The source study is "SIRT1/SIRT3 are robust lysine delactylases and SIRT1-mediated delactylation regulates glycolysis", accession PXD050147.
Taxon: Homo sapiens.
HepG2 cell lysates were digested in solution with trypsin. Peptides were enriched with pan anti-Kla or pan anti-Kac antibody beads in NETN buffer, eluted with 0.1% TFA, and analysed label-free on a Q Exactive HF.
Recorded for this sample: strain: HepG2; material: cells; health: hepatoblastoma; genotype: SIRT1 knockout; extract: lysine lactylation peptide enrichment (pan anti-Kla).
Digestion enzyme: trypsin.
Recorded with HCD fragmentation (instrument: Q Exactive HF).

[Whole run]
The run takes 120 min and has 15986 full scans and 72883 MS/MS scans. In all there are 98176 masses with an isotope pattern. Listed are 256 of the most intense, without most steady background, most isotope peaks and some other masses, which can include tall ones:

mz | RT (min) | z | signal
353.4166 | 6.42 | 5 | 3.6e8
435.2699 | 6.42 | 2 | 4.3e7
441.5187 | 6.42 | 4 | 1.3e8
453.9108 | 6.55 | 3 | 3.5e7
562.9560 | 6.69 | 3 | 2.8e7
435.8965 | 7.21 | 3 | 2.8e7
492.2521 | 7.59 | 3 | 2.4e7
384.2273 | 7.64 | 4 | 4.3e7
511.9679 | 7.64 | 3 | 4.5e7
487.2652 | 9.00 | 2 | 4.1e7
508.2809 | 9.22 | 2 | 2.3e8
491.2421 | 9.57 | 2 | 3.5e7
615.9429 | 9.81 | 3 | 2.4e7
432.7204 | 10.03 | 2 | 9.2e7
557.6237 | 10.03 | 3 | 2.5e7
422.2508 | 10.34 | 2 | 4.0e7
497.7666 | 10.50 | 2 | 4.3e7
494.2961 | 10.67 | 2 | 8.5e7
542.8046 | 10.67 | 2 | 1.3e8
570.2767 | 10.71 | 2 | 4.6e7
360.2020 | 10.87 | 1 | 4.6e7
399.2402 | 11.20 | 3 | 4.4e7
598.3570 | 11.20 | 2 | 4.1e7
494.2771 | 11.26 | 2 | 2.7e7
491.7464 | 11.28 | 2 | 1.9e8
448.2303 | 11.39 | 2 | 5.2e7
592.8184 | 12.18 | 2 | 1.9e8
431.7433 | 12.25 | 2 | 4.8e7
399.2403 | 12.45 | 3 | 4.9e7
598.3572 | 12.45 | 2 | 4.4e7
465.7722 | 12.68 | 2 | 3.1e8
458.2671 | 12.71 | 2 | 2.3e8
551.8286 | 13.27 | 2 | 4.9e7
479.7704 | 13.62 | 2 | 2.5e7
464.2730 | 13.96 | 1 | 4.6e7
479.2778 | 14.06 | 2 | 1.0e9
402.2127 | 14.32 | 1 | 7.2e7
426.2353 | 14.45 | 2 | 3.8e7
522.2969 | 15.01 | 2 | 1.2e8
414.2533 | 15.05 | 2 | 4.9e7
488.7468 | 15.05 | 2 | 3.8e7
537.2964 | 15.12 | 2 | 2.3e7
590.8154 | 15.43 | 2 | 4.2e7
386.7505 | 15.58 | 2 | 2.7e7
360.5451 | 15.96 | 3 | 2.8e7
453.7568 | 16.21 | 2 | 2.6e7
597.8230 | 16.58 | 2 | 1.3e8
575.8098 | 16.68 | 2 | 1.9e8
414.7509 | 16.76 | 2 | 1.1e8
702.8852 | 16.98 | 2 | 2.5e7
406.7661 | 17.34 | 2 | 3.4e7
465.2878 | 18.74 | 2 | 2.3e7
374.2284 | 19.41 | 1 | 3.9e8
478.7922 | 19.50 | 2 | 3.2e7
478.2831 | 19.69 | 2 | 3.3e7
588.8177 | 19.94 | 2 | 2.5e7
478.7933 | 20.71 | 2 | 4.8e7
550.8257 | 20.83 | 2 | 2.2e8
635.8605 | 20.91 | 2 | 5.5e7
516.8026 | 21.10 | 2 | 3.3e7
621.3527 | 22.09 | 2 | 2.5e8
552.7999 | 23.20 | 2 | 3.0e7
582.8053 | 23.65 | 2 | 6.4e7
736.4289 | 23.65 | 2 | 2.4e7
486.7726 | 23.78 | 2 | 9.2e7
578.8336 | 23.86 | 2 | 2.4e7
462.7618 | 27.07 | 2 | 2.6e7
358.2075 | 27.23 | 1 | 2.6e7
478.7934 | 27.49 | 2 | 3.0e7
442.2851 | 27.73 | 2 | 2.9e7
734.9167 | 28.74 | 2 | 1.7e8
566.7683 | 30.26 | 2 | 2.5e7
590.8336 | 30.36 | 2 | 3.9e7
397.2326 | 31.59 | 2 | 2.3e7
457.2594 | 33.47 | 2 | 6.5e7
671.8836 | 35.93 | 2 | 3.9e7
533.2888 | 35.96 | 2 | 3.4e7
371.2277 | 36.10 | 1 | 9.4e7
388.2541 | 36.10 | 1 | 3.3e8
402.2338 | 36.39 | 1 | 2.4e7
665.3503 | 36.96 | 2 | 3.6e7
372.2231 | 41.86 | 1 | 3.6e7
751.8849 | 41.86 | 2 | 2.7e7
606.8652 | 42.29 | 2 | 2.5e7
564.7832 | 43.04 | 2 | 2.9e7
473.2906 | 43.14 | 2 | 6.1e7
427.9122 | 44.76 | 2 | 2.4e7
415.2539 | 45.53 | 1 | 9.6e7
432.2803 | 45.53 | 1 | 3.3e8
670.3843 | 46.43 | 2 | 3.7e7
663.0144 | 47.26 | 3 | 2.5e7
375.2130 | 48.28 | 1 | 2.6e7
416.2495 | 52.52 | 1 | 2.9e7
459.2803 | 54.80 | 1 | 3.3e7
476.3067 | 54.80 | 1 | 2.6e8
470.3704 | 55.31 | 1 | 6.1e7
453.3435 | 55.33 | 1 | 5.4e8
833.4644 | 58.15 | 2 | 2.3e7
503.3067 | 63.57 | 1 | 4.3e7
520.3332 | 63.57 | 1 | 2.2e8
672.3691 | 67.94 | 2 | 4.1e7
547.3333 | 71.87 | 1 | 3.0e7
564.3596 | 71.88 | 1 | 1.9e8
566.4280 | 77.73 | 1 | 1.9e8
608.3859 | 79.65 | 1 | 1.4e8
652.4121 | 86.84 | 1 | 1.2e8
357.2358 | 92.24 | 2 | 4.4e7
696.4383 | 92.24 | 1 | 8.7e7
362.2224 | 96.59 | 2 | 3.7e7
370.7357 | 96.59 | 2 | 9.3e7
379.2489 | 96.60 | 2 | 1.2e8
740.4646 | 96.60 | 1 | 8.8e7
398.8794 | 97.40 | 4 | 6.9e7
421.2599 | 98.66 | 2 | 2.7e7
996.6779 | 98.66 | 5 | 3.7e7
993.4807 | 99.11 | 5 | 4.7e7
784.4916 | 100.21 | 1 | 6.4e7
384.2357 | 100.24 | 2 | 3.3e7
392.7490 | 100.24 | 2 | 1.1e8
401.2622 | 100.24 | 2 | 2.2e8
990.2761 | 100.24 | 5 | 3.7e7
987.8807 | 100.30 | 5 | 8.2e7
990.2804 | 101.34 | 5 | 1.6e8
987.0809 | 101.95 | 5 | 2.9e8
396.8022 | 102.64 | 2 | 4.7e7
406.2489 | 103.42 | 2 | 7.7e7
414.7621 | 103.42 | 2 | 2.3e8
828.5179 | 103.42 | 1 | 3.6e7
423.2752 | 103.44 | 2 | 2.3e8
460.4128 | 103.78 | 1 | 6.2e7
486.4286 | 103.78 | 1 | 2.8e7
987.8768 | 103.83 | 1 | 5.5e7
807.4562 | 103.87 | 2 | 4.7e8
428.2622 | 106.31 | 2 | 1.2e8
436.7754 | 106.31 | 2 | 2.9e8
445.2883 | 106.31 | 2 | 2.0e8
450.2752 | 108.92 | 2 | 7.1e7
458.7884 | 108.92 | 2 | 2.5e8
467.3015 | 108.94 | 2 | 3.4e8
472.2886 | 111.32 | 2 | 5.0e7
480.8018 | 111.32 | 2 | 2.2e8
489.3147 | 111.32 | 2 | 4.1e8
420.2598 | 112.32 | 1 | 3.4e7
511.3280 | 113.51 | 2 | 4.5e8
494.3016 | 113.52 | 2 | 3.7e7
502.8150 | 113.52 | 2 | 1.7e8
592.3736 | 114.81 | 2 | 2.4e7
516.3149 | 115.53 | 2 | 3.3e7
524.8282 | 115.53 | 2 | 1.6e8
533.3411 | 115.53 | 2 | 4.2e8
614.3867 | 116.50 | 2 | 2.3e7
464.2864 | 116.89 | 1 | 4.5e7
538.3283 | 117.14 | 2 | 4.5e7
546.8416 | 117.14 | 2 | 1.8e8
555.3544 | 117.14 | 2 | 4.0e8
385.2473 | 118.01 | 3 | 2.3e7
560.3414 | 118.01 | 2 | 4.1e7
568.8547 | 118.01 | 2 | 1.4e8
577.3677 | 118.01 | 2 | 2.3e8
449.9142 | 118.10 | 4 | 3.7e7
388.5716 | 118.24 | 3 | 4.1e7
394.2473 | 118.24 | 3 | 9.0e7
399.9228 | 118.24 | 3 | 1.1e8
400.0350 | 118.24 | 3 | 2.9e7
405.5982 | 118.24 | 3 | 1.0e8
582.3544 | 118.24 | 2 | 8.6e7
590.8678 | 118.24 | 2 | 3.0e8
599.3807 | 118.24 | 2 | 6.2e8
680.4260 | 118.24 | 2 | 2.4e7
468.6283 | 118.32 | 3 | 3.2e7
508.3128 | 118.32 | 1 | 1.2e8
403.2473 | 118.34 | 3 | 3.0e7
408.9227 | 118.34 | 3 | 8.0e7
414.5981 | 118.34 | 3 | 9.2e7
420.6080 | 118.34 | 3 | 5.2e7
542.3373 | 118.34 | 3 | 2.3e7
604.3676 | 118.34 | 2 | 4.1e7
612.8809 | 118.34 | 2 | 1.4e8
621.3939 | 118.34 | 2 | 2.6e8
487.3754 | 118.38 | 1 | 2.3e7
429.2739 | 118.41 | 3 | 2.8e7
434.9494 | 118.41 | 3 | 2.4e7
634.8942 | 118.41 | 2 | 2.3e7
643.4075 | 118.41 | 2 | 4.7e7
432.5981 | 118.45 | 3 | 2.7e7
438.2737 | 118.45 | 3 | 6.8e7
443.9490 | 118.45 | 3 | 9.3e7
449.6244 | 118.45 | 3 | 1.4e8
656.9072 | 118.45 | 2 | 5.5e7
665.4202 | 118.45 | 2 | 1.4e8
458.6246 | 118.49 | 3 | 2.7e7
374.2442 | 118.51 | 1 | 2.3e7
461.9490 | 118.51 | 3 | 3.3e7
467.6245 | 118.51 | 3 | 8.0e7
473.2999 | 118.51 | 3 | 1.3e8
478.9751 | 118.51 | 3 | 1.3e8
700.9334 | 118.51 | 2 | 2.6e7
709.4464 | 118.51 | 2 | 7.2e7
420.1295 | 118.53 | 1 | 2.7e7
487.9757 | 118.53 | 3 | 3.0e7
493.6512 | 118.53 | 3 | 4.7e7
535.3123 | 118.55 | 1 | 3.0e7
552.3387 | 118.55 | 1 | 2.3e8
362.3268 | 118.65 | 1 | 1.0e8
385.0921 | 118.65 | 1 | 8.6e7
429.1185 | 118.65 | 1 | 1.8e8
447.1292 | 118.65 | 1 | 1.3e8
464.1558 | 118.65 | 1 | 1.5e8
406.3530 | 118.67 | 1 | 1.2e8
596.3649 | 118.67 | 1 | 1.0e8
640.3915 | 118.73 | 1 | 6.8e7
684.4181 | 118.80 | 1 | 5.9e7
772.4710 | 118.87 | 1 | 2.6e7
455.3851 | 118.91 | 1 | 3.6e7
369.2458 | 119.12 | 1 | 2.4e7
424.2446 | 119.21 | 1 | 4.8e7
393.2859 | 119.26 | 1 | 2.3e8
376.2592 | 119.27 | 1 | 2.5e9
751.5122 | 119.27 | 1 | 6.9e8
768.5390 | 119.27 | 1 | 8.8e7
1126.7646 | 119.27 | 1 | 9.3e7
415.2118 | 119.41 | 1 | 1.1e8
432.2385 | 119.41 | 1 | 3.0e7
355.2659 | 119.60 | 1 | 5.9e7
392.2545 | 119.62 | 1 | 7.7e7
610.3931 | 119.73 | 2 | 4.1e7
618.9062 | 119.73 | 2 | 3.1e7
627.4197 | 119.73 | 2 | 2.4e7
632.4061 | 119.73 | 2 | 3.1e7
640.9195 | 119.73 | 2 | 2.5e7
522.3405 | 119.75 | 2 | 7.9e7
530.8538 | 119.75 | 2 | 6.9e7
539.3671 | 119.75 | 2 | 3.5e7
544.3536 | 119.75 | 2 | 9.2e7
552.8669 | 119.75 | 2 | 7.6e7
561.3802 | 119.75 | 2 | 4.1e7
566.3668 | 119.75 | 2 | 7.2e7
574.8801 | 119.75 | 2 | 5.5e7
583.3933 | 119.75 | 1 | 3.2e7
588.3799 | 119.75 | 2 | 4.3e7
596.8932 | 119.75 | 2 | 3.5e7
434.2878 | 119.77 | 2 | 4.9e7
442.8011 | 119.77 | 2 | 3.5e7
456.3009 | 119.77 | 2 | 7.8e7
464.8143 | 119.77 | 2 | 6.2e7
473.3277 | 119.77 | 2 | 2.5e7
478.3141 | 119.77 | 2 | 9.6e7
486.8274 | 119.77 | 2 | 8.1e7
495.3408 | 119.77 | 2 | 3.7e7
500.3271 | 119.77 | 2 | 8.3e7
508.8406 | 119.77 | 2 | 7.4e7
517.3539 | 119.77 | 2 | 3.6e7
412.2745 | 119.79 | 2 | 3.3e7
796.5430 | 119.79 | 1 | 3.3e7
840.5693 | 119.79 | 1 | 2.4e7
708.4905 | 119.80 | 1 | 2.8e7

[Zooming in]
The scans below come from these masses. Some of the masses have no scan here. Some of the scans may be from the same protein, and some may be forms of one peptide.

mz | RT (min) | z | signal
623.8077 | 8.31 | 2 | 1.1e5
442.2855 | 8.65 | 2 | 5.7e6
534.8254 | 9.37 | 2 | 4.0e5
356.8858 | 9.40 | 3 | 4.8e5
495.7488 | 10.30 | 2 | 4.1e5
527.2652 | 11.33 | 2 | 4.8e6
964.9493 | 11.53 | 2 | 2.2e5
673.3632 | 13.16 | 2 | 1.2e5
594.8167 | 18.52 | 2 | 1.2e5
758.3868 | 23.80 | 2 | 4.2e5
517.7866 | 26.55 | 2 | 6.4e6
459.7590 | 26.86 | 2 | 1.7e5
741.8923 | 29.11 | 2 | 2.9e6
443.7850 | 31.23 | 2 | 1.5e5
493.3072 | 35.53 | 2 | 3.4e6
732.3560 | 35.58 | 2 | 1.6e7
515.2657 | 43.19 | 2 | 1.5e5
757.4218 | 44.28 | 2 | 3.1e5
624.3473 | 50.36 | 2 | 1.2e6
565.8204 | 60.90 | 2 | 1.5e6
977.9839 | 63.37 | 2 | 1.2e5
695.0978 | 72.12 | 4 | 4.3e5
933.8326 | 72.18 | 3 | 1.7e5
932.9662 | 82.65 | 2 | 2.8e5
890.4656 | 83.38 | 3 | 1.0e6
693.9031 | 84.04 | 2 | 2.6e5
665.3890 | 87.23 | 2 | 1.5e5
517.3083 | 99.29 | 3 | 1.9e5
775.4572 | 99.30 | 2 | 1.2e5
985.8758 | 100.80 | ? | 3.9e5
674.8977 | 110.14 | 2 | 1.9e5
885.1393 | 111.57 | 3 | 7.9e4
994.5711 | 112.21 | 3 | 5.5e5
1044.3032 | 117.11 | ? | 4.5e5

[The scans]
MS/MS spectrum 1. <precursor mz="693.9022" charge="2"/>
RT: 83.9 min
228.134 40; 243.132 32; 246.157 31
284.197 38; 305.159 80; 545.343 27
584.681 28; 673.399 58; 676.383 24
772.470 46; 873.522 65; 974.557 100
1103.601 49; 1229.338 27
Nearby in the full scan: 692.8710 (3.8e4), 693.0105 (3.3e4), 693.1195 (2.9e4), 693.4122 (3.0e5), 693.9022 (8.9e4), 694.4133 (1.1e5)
Fragment annotation:
  974.557 y8
  873.522 y7
  673.399 y5
  1103.601 y9
  772.470 y6
  228.134 VQ internal
  284.197 b3
  246.157 y2
  545.343 y4
Peptide call: GLLETTVQK(lac)VAR (75%); alternatively something else (25%)

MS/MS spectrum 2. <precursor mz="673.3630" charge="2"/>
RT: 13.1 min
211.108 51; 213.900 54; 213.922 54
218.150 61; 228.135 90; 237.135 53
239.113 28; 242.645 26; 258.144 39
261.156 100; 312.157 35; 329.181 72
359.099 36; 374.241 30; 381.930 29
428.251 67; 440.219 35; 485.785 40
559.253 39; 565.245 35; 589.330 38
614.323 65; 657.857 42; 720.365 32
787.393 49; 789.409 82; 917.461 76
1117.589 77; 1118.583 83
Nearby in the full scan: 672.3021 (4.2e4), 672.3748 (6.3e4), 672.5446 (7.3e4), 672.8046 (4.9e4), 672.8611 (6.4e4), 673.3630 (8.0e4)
Fragment annotation:
  261.156 y2
  228.135 b2
  1118.583 y9 isotope
  789.409 y7
  1117.589 y9
  917.461 y8
  329.181 QK(lac) internal
  428.251 b3
  614.323 y10-H2O++
  211.108 b2-NH3
  589.330 y5
  374.241 y3
Peptide call: VQK(lac)QAESQINK picked at isotope +1 (90%)

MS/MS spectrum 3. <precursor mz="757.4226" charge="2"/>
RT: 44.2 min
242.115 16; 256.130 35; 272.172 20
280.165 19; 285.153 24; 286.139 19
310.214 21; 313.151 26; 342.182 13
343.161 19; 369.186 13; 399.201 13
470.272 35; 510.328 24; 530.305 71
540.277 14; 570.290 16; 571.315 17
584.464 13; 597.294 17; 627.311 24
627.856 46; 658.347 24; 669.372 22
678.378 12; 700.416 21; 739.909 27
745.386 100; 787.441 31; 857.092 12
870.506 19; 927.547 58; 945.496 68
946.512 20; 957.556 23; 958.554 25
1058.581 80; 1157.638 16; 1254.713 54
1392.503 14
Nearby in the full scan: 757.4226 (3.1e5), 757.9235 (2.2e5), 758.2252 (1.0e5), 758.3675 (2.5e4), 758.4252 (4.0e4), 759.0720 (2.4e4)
Fragment annotation:
  745.386 y7
  1058.581 y9
  945.496 y8
  1254.713 y11
  627.856 y11++
  470.272 y4
  658.347 y6
  510.328 PVLK(lac) internal
  669.372 y12-H2O++
  310.214 PVL internal
  272.172 y2
  286.139 STP internal
  571.315 y5
  242.115 b3-H2O
  1157.638 y10
  678.378 y12++
Peptide call: ASTPVLK(lac)SSTPTPR (90%)

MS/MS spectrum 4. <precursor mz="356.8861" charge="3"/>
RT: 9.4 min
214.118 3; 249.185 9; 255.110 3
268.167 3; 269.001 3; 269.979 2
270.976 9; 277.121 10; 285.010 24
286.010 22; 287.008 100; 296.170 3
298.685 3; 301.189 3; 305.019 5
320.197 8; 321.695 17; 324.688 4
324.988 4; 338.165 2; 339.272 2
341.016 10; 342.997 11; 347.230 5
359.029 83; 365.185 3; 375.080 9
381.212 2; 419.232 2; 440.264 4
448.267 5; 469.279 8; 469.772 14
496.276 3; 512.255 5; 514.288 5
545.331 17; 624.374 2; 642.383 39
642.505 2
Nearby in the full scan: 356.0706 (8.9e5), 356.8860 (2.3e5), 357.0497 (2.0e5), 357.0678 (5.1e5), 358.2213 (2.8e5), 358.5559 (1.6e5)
Fragment annotation:
  642.383 y5
  545.331 y4
  321.695 y5++
  469.772 y8-NH3++
  469.279 y8-H2O++
  347.230 y2
  496.276 PPTK(lac) internal
  624.374 y5-H2O
Peptide call: LQGKPPTK(lac)K (35%); alternatively something else (65%)

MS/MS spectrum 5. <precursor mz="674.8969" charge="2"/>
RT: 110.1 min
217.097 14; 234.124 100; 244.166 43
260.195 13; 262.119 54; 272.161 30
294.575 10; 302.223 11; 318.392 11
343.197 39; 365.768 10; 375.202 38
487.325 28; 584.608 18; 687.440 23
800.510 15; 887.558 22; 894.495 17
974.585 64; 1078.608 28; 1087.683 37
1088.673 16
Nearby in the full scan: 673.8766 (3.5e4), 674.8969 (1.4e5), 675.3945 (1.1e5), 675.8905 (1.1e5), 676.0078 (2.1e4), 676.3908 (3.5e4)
Fragment annotation:
  234.124 a2
  974.585 y9
  262.119 b2
  375.202 b3
  1087.683 y10
  487.325 y5
  687.440 y6
  887.558 y8
  800.510 y7
  260.195 y2
Peptide call: NFLSSLK(lac)GGLLK (90%)

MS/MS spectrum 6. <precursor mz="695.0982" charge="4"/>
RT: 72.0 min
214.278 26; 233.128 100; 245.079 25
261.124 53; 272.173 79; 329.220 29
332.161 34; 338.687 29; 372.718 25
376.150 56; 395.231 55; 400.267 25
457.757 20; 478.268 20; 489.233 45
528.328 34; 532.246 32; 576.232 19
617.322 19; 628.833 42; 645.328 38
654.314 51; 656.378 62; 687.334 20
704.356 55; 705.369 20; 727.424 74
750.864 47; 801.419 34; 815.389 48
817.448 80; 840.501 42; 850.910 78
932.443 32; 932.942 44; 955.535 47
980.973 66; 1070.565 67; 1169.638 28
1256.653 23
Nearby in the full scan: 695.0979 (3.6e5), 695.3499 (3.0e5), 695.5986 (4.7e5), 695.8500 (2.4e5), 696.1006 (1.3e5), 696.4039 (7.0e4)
Fragment annotation:
  233.128 PY-CO internal
  817.448 b6
  272.173 y2
  850.910 y15++
  727.424 y6
  1070.565 y9
  980.973 y17++
  656.378 y5
  376.150 PDY internal
  704.356 b5
  261.124 PY internal
  654.314 y17+++
  815.389 y14++
  750.864 y13++
  955.535 y8
  489.233 PDYL internal
  932.942 y16++ isotope
  628.833 y11++
  840.501 y7
  528.328 y4
  332.161 PYA internal
  932.443 y16++
  329.220 b2
  1169.638 y10
  245.079 ED internal
  400.267 y3
  1256.653 y11
  457.757 b7++
  478.268 y8++
  687.334 b5-NH3
  576.232 PYAED internal
Peptide call: KK(lac)PDYLPYAEDESVDDLAQQKPR (55%); alternatively K(lac)KPDYLPYAEDESVDDLAQQKPR (20%); alternatively something else (25%)

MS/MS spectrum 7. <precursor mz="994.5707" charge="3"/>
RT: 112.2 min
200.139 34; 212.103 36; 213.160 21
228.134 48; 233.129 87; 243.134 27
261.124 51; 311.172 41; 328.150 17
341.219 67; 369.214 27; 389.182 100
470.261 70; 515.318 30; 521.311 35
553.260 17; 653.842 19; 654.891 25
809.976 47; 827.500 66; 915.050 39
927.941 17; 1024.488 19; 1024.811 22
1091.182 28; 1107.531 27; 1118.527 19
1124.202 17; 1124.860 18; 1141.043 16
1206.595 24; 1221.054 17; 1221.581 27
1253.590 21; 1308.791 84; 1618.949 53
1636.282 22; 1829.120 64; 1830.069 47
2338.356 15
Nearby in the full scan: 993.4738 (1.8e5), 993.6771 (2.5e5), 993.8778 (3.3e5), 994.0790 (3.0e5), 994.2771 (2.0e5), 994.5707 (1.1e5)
Fragment annotation:
  1308.791 y12
  470.261 b4
  341.219 b3
  827.500 y7
  1618.949 y15
  228.134 b2
  809.976 y15++
  311.172 PNV internal
  915.050 y17++
  212.103 PN internal
  521.311 PLPNV internal
  200.139 a2
  515.318 y4
  243.134 LE internal
  369.214 PAK(lac) internal
  654.891 y12++
  328.150 PET internal
Peptide call: NLLEISGPETVPLPNVPSIALPSKPAK(lac)K (35%); alternatively something else (65%)

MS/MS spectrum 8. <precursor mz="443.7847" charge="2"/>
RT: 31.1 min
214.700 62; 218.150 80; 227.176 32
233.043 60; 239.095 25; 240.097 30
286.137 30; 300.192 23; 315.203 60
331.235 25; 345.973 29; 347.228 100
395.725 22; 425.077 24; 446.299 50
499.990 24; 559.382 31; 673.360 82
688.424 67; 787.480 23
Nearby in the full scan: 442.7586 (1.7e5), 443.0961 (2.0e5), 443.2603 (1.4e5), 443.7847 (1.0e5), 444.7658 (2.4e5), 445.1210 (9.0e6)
Fragment annotation:
  347.228 y2
  688.424 y5
  446.299 y3
  559.382 y4
  300.192 a3
Peptide call: VVEIVK(lac)K (65%); alternatively VVEIVKK(lac) (10%); alternatively something else (25%)

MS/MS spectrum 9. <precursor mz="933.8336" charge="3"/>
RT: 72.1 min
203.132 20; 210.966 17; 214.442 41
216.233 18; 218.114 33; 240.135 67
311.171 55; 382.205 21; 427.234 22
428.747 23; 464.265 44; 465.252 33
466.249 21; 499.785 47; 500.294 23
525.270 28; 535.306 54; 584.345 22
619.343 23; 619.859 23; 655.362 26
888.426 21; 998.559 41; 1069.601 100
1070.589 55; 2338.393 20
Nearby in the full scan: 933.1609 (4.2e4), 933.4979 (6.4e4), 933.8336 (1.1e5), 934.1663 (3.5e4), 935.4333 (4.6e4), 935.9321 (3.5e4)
Fragment annotation:
  1069.601 b12
  240.135 AAP internal
  311.171 AAAP internal
  535.306 b12++
  499.785 b11++
  464.265 b10++
  998.559 b11
  218.114 y2
  619.343 b14++
  428.747 b9++
Peptide call: K(lac)TKAAAAAAAAAPAAAATAPTTAATTAATAAQ picked at isotope +2 (30%); alternatively KTK(lac)AAAAAAAAAPAAAATAPTTAATTAATAAQ picked at isotope +2 (5%); alternatively something else (65%)

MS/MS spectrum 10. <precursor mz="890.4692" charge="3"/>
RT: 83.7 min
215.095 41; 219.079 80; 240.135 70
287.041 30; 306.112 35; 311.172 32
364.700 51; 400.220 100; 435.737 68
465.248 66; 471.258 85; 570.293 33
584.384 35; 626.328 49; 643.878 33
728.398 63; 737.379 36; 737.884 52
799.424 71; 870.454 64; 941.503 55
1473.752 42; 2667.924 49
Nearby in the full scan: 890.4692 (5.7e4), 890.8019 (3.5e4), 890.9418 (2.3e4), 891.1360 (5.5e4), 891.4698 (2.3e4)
Fragment annotation: none made
Peptide call: no peptide assigned

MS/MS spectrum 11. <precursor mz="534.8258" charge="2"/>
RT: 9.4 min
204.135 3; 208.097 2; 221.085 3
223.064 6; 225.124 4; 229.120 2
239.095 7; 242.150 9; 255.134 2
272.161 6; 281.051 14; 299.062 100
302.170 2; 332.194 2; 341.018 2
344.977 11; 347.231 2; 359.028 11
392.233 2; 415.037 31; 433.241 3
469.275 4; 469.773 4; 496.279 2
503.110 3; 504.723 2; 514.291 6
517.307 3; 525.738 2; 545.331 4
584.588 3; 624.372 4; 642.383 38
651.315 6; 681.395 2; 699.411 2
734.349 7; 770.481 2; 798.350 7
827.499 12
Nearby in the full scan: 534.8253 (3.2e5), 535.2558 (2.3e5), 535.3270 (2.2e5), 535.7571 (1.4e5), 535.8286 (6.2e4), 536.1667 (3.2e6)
Fragment annotation:
  642.383 y5
  827.499 y7
  242.150 b2
  225.124 b2-NH3
  469.773 y8-NH3++
  624.372 y5-H2O
  545.331 y4
  469.275 y8-H2O++
  496.279 PPTK(lac) internal
  770.481 y6
  347.231 y2
Peptide call: LQGKPPTK(lac)K (75%); alternatively LQGKPPTKK(lac) (15%)

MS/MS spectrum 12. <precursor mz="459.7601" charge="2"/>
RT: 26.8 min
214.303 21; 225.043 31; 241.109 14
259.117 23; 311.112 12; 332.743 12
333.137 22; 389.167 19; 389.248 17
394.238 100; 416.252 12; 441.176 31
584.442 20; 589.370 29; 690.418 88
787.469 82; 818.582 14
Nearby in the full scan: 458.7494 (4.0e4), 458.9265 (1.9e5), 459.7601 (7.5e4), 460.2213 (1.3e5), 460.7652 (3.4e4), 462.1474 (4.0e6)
Fragment annotation:
  394.238 y6++
  690.418 y5
  787.469 y6
  589.370 y4
  389.248 y3
Peptide call: MPTK(lac)TLR (90%)

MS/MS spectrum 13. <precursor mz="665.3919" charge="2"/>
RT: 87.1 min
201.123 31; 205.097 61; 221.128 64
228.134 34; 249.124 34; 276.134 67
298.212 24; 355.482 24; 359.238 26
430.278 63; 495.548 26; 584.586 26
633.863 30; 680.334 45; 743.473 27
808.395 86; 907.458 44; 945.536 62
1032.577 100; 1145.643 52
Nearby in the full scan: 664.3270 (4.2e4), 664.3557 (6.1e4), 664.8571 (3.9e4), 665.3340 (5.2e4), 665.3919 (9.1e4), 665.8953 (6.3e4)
Fragment annotation:
  1032.577 y9
  430.278 y4
  945.536 y8
  1145.643 y10
  743.473 y6
  359.238 y3
  298.212 b3
Peptide call: LALSSDK(lac)IAALR (90%)

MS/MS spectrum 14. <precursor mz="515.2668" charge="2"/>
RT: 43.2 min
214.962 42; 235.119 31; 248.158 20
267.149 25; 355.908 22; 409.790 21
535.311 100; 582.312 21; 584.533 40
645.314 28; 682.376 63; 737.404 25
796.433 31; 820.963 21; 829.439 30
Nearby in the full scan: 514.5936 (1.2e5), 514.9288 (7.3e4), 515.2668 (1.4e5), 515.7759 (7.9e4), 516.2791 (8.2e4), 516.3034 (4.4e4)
Fragment annotation:
  535.311 y4
  682.376 y5
  829.439 y6
  248.158 y2
Peptide call: EAFFSK(lac)TK (85%); alternatively something else (15%)

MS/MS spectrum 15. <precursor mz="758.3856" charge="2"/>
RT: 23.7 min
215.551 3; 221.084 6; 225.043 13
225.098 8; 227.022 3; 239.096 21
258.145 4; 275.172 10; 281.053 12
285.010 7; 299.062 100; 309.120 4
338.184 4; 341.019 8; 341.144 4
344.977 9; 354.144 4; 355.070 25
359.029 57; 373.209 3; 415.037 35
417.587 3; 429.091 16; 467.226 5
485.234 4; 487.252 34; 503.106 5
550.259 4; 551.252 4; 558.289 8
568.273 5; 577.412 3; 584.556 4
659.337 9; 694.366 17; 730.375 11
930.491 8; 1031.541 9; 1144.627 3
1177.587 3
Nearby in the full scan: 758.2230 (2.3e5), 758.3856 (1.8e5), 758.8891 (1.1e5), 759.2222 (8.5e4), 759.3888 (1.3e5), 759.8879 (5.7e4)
Fragment annotation:
  487.252 y4
  730.375 y7
  275.172 y2
  1031.541 y9
  659.337 y6
  558.289 y5
  930.491 y8
  467.226 b5-H2O
  568.273 b6-H2O
  258.145 y2-NH3
  354.144 b4-H2O
  485.234 b5
  341.144 PDQ internal
  373.209 TK(lac)A internal
  1144.627 y10
Peptide call: EAGNLTK(lac)ATAPDQK (90%)

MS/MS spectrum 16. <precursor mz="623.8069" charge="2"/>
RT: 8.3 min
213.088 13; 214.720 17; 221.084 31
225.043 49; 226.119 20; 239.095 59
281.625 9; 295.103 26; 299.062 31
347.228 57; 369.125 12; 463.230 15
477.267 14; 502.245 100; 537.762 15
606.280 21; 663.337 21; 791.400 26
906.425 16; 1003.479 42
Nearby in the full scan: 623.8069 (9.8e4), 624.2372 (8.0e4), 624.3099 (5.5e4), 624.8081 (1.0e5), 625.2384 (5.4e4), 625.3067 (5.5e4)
Fragment annotation:
  502.245 y9++
  1003.479 y9
  791.400 y7
  663.337 y6
  226.119 b3-H2O
  906.425 y8
  463.230 y5
  537.762 y10++
  213.088 PD internal
Peptide call: ATAPDQK(lac)SSGGR (85%); alternatively something else (15%)

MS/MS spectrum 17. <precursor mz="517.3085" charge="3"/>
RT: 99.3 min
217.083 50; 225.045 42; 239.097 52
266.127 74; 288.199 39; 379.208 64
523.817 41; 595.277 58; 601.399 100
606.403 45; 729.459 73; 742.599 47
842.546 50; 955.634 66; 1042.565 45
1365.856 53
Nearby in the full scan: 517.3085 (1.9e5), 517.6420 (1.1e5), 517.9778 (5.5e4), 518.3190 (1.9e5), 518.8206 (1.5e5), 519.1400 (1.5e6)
Fragment annotation:
  601.399 y4
  729.459 y5
  955.634 y7
  379.208 AGHL internal
  595.277 b6
  217.083 b2
  842.546 y6
  288.199 y2
Peptide call: SEAGHLLLQK(lac)LLR (70%); alternatively something else (30%)

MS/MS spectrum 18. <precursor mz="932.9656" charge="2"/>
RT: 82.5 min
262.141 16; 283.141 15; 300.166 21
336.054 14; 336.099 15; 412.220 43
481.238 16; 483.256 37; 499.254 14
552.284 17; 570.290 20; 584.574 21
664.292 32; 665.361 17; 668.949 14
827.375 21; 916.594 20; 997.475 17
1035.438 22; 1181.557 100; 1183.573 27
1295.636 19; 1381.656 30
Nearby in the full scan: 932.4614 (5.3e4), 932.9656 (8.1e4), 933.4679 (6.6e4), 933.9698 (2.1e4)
Fragment annotation:
  1181.557 y10
  412.220 PNK(lac) internal
  483.256 b4
  664.292 y5
  1381.656 y12
  827.375 y6
  570.290 b5
  997.475 y8
  552.284 b5-H2O
  665.361 b6-H2O
  262.141 y2
  283.141 b3
  499.254 PNK(lac)S internal
Peptide call: APNK(lac)SLPSAVYC(cam)IEDK picked at isotope +1 (90%)

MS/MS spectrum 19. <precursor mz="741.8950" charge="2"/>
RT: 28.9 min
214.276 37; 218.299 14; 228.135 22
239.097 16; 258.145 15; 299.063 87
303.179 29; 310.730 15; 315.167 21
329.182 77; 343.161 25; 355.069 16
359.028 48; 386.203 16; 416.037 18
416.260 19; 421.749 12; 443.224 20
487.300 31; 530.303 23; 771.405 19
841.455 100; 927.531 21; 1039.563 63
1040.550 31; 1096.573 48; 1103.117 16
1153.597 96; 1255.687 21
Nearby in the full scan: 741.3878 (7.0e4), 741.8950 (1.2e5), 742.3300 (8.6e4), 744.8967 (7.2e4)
Fragment annotation:
  841.455 y7
  1153.597 y11
  329.182 b3
  1039.563 y9
  1096.573 y10
  487.300 y4
  303.179 y2
  315.167 GK(lac)G internal
  443.224 b5
  416.260 y3
  386.203 b4
  258.145 GK(lac) internal
Peptide call: AGK(lac)GGPTPQEAIQR picked at isotope +1 (90%)

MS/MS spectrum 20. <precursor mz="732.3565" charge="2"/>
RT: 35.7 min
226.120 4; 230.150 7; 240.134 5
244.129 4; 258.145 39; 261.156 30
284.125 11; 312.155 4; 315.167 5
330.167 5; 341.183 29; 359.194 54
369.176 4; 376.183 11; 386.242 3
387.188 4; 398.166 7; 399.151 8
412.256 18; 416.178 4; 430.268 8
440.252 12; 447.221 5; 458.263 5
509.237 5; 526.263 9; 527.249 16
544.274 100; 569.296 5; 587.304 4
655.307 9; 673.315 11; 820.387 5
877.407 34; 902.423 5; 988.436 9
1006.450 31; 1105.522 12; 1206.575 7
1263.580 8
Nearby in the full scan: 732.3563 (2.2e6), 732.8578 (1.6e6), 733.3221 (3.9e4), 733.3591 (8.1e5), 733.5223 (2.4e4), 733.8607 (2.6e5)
Fragment annotation:
  544.274 y5
  359.194 b3
  258.145 b2
  877.407 y8
  1006.450 y9
  261.156 y2
  341.183 b3-H2O
  527.249 y5-NH3
  1105.522 y10
  440.252 b4-H2O
  284.125 PAD internal
  673.315 y6
  376.183 y3
  988.436 y9-H2O
  655.307 y6-H2O
  526.263 y5-H2O
  1263.580 y12
  430.268 a4
  230.150 a2
  1206.575 y11
  398.166 PADN internal
  820.387 y7
  458.263 b4
  902.423 b8-H2O
  569.296 b5-H2O
  240.134 b2-H2O
  447.221 y4
  330.167 TVE internal
  244.129 y2-NH3
  312.155 TVE-H2O internal
  387.188 GTVE internal
  587.304 b5
Peptide call: K(lac)GTVEGFEPADNK (75%); alternatively something else (25%)

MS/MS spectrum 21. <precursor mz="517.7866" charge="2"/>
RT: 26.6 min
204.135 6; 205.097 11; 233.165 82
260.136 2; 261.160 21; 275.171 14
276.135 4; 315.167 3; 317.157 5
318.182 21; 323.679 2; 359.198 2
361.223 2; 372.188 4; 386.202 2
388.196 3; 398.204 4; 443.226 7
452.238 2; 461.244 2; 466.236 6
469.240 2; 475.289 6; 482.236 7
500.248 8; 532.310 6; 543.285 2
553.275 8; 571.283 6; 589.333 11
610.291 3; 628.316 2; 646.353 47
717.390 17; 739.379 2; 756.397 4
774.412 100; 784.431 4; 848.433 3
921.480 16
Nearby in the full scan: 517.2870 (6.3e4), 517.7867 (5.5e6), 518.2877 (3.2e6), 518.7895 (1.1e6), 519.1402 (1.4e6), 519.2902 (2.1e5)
Fragment annotation:
  774.412 y9
  233.165 a2
  646.353 y7
  318.182 b3
  261.160 b2
  717.390 y8
  921.480 y10
  275.171 y3
  589.333 y6
  205.097 FG internal
  532.310 y5
  475.289 y4
  204.135 y2
  276.135 FGA internal
  372.188 b8-NH3++
  315.167 y7-NH3++
  461.244 y10++
  386.202 GGK(lac)A internal
  323.679 y7++
  359.198 y8++
Peptide call: LFGAGGGK(lac)AGK (75%); alternatively something else (25%)

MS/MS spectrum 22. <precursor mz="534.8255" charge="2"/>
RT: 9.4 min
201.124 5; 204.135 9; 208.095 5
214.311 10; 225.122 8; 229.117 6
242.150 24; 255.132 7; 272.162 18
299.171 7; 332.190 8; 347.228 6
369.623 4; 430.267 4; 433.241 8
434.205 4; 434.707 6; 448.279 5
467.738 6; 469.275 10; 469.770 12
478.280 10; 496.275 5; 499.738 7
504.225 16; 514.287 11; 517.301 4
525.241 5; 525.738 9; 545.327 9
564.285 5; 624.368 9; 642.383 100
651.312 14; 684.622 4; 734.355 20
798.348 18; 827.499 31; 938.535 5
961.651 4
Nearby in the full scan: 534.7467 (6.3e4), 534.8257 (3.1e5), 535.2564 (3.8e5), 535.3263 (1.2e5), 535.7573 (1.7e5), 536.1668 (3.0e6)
Fragment annotation:
  642.383 y5
  827.499 y7
  242.150 b2
  469.770 y8-NH3++
  478.280 y8++
  469.275 y8-H2O++
  624.368 y5-H2O
  545.327 y4
  225.122 b2-NH3
  299.171 b3
  347.228 y2
  496.275 PPTK(lac) internal
  938.535 y8-NH3
  448.279 y3
  430.267 y3-H2O
Peptide call: LQGKPPTK(lac)K (85%); alternatively something else (15%)

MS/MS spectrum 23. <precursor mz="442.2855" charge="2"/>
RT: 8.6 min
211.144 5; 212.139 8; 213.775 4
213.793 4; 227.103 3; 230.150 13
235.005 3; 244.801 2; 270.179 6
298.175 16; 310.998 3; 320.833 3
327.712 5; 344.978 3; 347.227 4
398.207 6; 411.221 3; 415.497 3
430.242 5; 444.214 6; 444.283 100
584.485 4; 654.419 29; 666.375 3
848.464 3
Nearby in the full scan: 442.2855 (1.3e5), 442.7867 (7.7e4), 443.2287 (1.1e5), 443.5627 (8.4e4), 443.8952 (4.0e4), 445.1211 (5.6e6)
Fragment annotation:
  444.283 y3
  654.419 y5
  298.175 PK(lac) internal
  230.150 b2
  212.139 b2-H2O
  270.179 PK(lac)-CO internal
  211.144 PI internal
  327.712 y5++
  347.227 y2
Peptide call: TKPIPK(lac)K (65%); alternatively TKPIPKK(lac) (10%); alternatively something else (25%)

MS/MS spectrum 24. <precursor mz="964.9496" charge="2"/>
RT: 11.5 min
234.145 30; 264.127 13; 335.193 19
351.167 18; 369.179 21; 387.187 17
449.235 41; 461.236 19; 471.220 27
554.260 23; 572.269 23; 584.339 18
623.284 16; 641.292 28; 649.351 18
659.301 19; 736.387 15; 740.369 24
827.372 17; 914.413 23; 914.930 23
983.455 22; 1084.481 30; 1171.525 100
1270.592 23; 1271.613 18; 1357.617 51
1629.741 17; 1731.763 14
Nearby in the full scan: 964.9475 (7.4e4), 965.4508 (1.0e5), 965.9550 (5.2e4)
Fragment annotation:
  1171.525 y10
  1357.617 y12
  449.235 y4
  234.145 y2
  1084.481 y9
  641.292 b7-H2O
  471.220 PTSGQ internal
  554.260 b6-H2O
  914.413 y17++
  1270.592 y11
  572.269 b6
  983.455 y8
  369.179 b4-H2O
  659.301 b7
  335.193 y3
  649.351 y5
  1629.741 y15
  387.187 b4
  736.387 y6
Peptide call: TPTSGQSVSTC(cam)SSK(lac)NTSK (90%)

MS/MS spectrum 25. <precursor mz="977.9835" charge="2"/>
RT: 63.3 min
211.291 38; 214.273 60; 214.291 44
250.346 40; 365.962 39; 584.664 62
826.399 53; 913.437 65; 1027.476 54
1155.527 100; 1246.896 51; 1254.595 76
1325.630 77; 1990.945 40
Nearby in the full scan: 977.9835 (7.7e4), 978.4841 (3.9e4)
Fragment annotation:
  1155.527 y9
  1325.630 y11
  1254.595 y10
  913.437 y7
  1027.476 y8
  826.399 y6
Peptide call: SVWGSLAVQNSPK(lac)GC(cam)HR (40%); alternatively something else (60%)

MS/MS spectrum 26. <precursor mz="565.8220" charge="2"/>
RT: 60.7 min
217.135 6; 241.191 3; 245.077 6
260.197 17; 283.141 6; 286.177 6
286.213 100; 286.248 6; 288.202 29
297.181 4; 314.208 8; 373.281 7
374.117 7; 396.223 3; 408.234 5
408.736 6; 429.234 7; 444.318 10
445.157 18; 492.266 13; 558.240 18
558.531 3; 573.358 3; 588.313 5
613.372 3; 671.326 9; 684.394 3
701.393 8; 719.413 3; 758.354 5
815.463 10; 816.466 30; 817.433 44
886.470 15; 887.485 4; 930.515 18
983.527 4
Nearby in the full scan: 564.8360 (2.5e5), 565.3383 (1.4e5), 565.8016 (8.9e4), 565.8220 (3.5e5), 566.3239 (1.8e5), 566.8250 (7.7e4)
Fragment annotation:
  286.213 a2
  817.433 y7
  445.157 DEEA internal
  930.515 y8
  260.197 y2
  444.318 y4
  314.208 b2
  373.281 y3
  429.234 b3
  374.117 DEE internal
  245.077 DE internal
  758.354 b6
  297.181 b2-NH3
  573.358 y5
  684.394 y6-H2O
Peptide call: K(lac)LDEEALLK (75%); alternatively something else (25%)

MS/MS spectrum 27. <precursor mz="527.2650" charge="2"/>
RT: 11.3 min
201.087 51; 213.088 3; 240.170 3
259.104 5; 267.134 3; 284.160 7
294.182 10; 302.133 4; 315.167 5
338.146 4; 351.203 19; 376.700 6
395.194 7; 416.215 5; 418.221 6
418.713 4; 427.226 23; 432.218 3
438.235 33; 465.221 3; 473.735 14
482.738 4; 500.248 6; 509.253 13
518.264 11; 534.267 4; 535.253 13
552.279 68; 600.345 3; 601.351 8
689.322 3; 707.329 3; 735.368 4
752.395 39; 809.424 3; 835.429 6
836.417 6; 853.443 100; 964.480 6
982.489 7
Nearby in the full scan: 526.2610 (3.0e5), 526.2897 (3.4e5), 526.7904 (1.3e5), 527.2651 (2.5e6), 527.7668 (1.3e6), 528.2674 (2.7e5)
Fragment annotation:
  853.443 y7
  552.279 y5
  201.087 b2
  752.395 y6
  438.235 y4
  427.226 y7++
  351.203 y3
  535.253 y5-NH3
  518.264 parent-H2O++
  294.182 y2
  982.489 y8
  376.700 y6++
  835.429 y7-H2O
  836.417 y7-NH3
  418.221 y7-H2O++
  964.480 y8-H2O
  259.104 NSG internal
  315.167 K(lac)N internal
  416.215 TK(lac)N internal
  534.267 y5-H2O
  482.738 y8-H2O++
  302.133 b3
  418.713 y7-NH3++
  735.368 y6-NH3
Peptide call: AETK(lac)NSGFK (90%)

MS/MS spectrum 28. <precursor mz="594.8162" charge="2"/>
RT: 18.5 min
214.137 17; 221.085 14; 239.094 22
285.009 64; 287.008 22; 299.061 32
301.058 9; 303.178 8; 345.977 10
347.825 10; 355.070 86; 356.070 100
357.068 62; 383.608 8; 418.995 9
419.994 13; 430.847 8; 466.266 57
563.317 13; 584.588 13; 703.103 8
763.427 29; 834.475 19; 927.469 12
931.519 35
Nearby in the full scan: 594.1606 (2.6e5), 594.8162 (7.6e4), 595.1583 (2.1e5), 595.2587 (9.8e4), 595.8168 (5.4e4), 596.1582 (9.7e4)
Fragment annotation:
  466.266 y8++
  931.519 y8
  763.427 y6
  834.475 y7
  563.317 y5
Peptide call: GEAPAK(lac)SSTLR (40%); alternatively something else (60%)

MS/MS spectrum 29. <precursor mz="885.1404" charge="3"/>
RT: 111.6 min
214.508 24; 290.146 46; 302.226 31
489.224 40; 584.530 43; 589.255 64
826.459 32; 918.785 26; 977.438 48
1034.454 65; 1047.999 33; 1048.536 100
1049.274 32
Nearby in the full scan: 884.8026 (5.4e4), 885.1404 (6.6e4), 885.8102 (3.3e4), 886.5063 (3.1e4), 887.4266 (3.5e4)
Fragment annotation:
  1048.536 y20++
  1034.454 y10
  589.255 y5
  977.438 y9
  290.146 y2
  489.224 y9++
Peptide call: SSLVGLPPSK(lac)LSGPILGPGSFPSDDR picked at isotope +1 (40%); alternatively something else (60%)

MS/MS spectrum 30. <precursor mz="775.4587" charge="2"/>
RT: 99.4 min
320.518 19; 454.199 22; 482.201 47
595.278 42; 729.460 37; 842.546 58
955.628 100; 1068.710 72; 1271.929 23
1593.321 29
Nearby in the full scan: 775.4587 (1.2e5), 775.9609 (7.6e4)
Fragment annotation:
  955.628 y7
  1068.710 y8
  842.546 y6
  482.201 b5
  595.278 b6
  729.460 y5
Peptide call: SEAGHLLLQK(lac)LLR (40%); alternatively something else (60%)

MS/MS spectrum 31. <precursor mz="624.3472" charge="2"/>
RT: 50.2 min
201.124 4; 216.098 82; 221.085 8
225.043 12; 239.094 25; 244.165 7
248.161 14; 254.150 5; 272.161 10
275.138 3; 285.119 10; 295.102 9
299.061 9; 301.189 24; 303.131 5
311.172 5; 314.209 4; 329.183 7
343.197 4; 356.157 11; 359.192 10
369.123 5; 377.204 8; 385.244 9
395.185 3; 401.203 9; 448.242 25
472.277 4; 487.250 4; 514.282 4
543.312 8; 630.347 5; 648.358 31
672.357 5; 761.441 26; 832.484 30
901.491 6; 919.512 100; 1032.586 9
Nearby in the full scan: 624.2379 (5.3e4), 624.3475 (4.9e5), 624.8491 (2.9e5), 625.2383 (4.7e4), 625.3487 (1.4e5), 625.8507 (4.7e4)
Fragment annotation:
  919.512 y8
  216.098 b3
  648.358 y5
  832.484 y7
  761.441 y6
  448.242 y4
  301.189 a4
  248.161 y2
  359.192 y3-H2O
  272.161 K(lac)A internal
  401.203 K(lac)AE internal
  385.244 AIK(lac) internal
  543.312 y10-H2O++
  377.204 y3
  329.183 b4
  244.165 K(lac)A-CO internal
  311.172 b4-H2O
  630.347 y5-H2O
  472.277 SAIK(lac) internal
  487.250 b6
  314.209 IK(lac) internal
  201.124 IS internal
  343.197 AISA internal
Peptide call: SGAISAIK(lac)AETK (90%)

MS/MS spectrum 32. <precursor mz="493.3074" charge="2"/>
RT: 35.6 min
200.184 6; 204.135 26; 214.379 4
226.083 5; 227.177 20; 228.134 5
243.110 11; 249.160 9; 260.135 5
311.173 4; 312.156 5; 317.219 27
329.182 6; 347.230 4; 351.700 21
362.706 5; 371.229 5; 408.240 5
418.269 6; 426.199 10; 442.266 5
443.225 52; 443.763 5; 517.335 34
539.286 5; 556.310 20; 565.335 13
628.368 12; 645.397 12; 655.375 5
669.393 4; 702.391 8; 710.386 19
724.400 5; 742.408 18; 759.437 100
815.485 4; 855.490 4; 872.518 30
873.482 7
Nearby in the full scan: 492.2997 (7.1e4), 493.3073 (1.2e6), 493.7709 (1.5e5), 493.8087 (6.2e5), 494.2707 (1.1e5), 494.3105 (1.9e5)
Fragment annotation:
  759.437 y6
  443.225 NQK(lac) internal
  517.335 y4
  872.518 y7
  317.219 y3
  204.135 y2
  556.310 LNQK(lac) internal
  227.177 b2
  742.408 y6-NH3
  645.397 y5
  628.368 y5-NH3
  243.110 NQ internal
  329.182 QK(lac) internal
  442.266 QK(lac)L internal
  228.134 LN internal
  371.229 K(lac)LG internal
  855.490 y7-NH3
  669.393 b5
Peptide call: LLNQK(lac)LGK (75%); alternatively something else (25%)

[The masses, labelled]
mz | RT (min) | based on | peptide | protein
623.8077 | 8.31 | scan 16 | ATAPDQK(lac)SSGGR | SSNA1
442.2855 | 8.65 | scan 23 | TKPIPK(lac)K (uncertain) | SRP14, if the peptide is right
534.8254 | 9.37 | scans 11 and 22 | LQGKPPTK(lac)K | L3MBTL2 (or a close relative)
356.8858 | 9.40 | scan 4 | LQGKPPTK(lac)K (only a guess) | L3MBTL2 (or a close relative), if the peptide is right
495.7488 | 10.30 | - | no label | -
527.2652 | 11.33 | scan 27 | AETK(lac)NSGFK | NELFE
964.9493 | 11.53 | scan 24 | TPTSGQSVSTC(cam)SSK(lac)NTSK | C18orf21
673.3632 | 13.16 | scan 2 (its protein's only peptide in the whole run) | VQK(lac)QAESQINK picked at isotope +1 | KMT2D (rests on one peptide)
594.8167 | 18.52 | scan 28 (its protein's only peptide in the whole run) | GEAPAK(lac)SSTLR (only a guess) | SLC35D1, if the peptide is right (rests on one peptide)
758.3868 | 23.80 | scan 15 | EAGNLTK(lac)ATAPDQK | SSNA1
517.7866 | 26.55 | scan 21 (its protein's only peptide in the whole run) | LFGAGGGK(lac)AGK (uncertain) | CHMP4B, if the peptide is right (rests on one peptide)
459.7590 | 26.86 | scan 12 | MPTK(lac)TLR | RPS20
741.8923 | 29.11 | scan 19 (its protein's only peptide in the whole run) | AGK(lac)GGPTPQEAIQR picked at isotope +1 | CHMP4B (rests on one peptide)
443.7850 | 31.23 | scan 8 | VVEIVK(lac)K (uncertain) | SART1 (or a close relative), if the peptide is right
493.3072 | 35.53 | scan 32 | LLNQK(lac)LGK (uncertain) | SART1, if the peptide is right
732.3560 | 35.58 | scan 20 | K(lac)GTVEGFEPADNK (uncertain) | SRP14, if the peptide is right
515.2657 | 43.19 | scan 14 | EAFFSK(lac)TK | L3MBTL2
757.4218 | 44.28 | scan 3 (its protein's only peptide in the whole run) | ASTPVLK(lac)SSTPTPR | TLE1 (rests on one peptide)
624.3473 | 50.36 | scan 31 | SGAISAIK(lac)AETK | NELFE
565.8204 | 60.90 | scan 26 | K(lac)LDEEALLK (uncertain) | SART1, if the peptide is right
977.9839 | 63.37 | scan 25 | SVWGSLAVQNSPK(lac)GC(cam)HR (only a guess) | NELFE, if the peptide is right
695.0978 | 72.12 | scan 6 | KK(lac)PDYLPYAEDESVDDLAQQKPR (uncertain) | SART1, if the peptide is right
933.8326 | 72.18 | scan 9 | K(lac)TKAAAAAAAAAPAAAATAPTTAATTAATAAQ picked at isotope +2 (only a guess) | SRP14, if the peptide is right
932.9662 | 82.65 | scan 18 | APNK(lac)SLPSAVYC(cam)IEDK picked at isotope +1 | SART1
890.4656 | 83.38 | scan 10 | no label | -
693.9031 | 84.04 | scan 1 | GLLETTVQK(lac)VAR (uncertain) | SART1, if the peptide is right
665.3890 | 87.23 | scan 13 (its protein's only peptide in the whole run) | LALSSDK(lac)IAALR | COMMD8 (rests on one peptide)
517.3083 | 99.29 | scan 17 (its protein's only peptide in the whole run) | SEAGHLLLQK(lac)LLR (uncertain) | KMT2D, if the peptide is right (rests on one peptide)
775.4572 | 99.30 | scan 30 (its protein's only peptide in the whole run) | SEAGHLLLQK(lac)LLR (only a guess) | KMT2D, if the peptide is right (rests on one peptide)
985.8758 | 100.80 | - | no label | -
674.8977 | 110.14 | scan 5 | NFLSSLK(lac)GGLLK | C18orf21
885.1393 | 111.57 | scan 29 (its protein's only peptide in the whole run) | SSLVGLPPSK(lac)LSGPILGPGSFPSDDR picked at isotope +1 (only a guess) | KMT2D, if the peptide is right (rests on one peptide)
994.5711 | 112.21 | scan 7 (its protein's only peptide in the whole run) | NLLEISGPETVPLPNVPSIALPSKPAK(lac)K (only a guess) | CHMP4B, if the peptide is right (rests on one peptide)
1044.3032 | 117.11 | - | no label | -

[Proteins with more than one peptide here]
- Scans 5 and 24: 2 peptides of UPF0711 protein C18orf21 (C18orf21, Q32NC0). These scans cover residues 165-182 and 209-220 of its 220 residues.
- Scans 11, 14 and 22: 2 peptides of Lethal(3)malignant brain tumor-like protein 2 (L3MBTL2, Q969R5). These scans cover residues 100-107 and 131-139 of its 705 residues. 1 of the peptides could also come from a close relative. Scan 4 may belong here too.
- Scans 15 and 16: 2 peptides of Microtubule nucleation factor SSNA1 (SSNA1, O43805). These scans cover residues 99-117 of its 119 residues.
- Scans 27 and 31: 2 peptides of Negative elongation factor E (NELFE, P18615). These scans cover residues 71-87 of its 380 residues. Scan 25 may belong here too.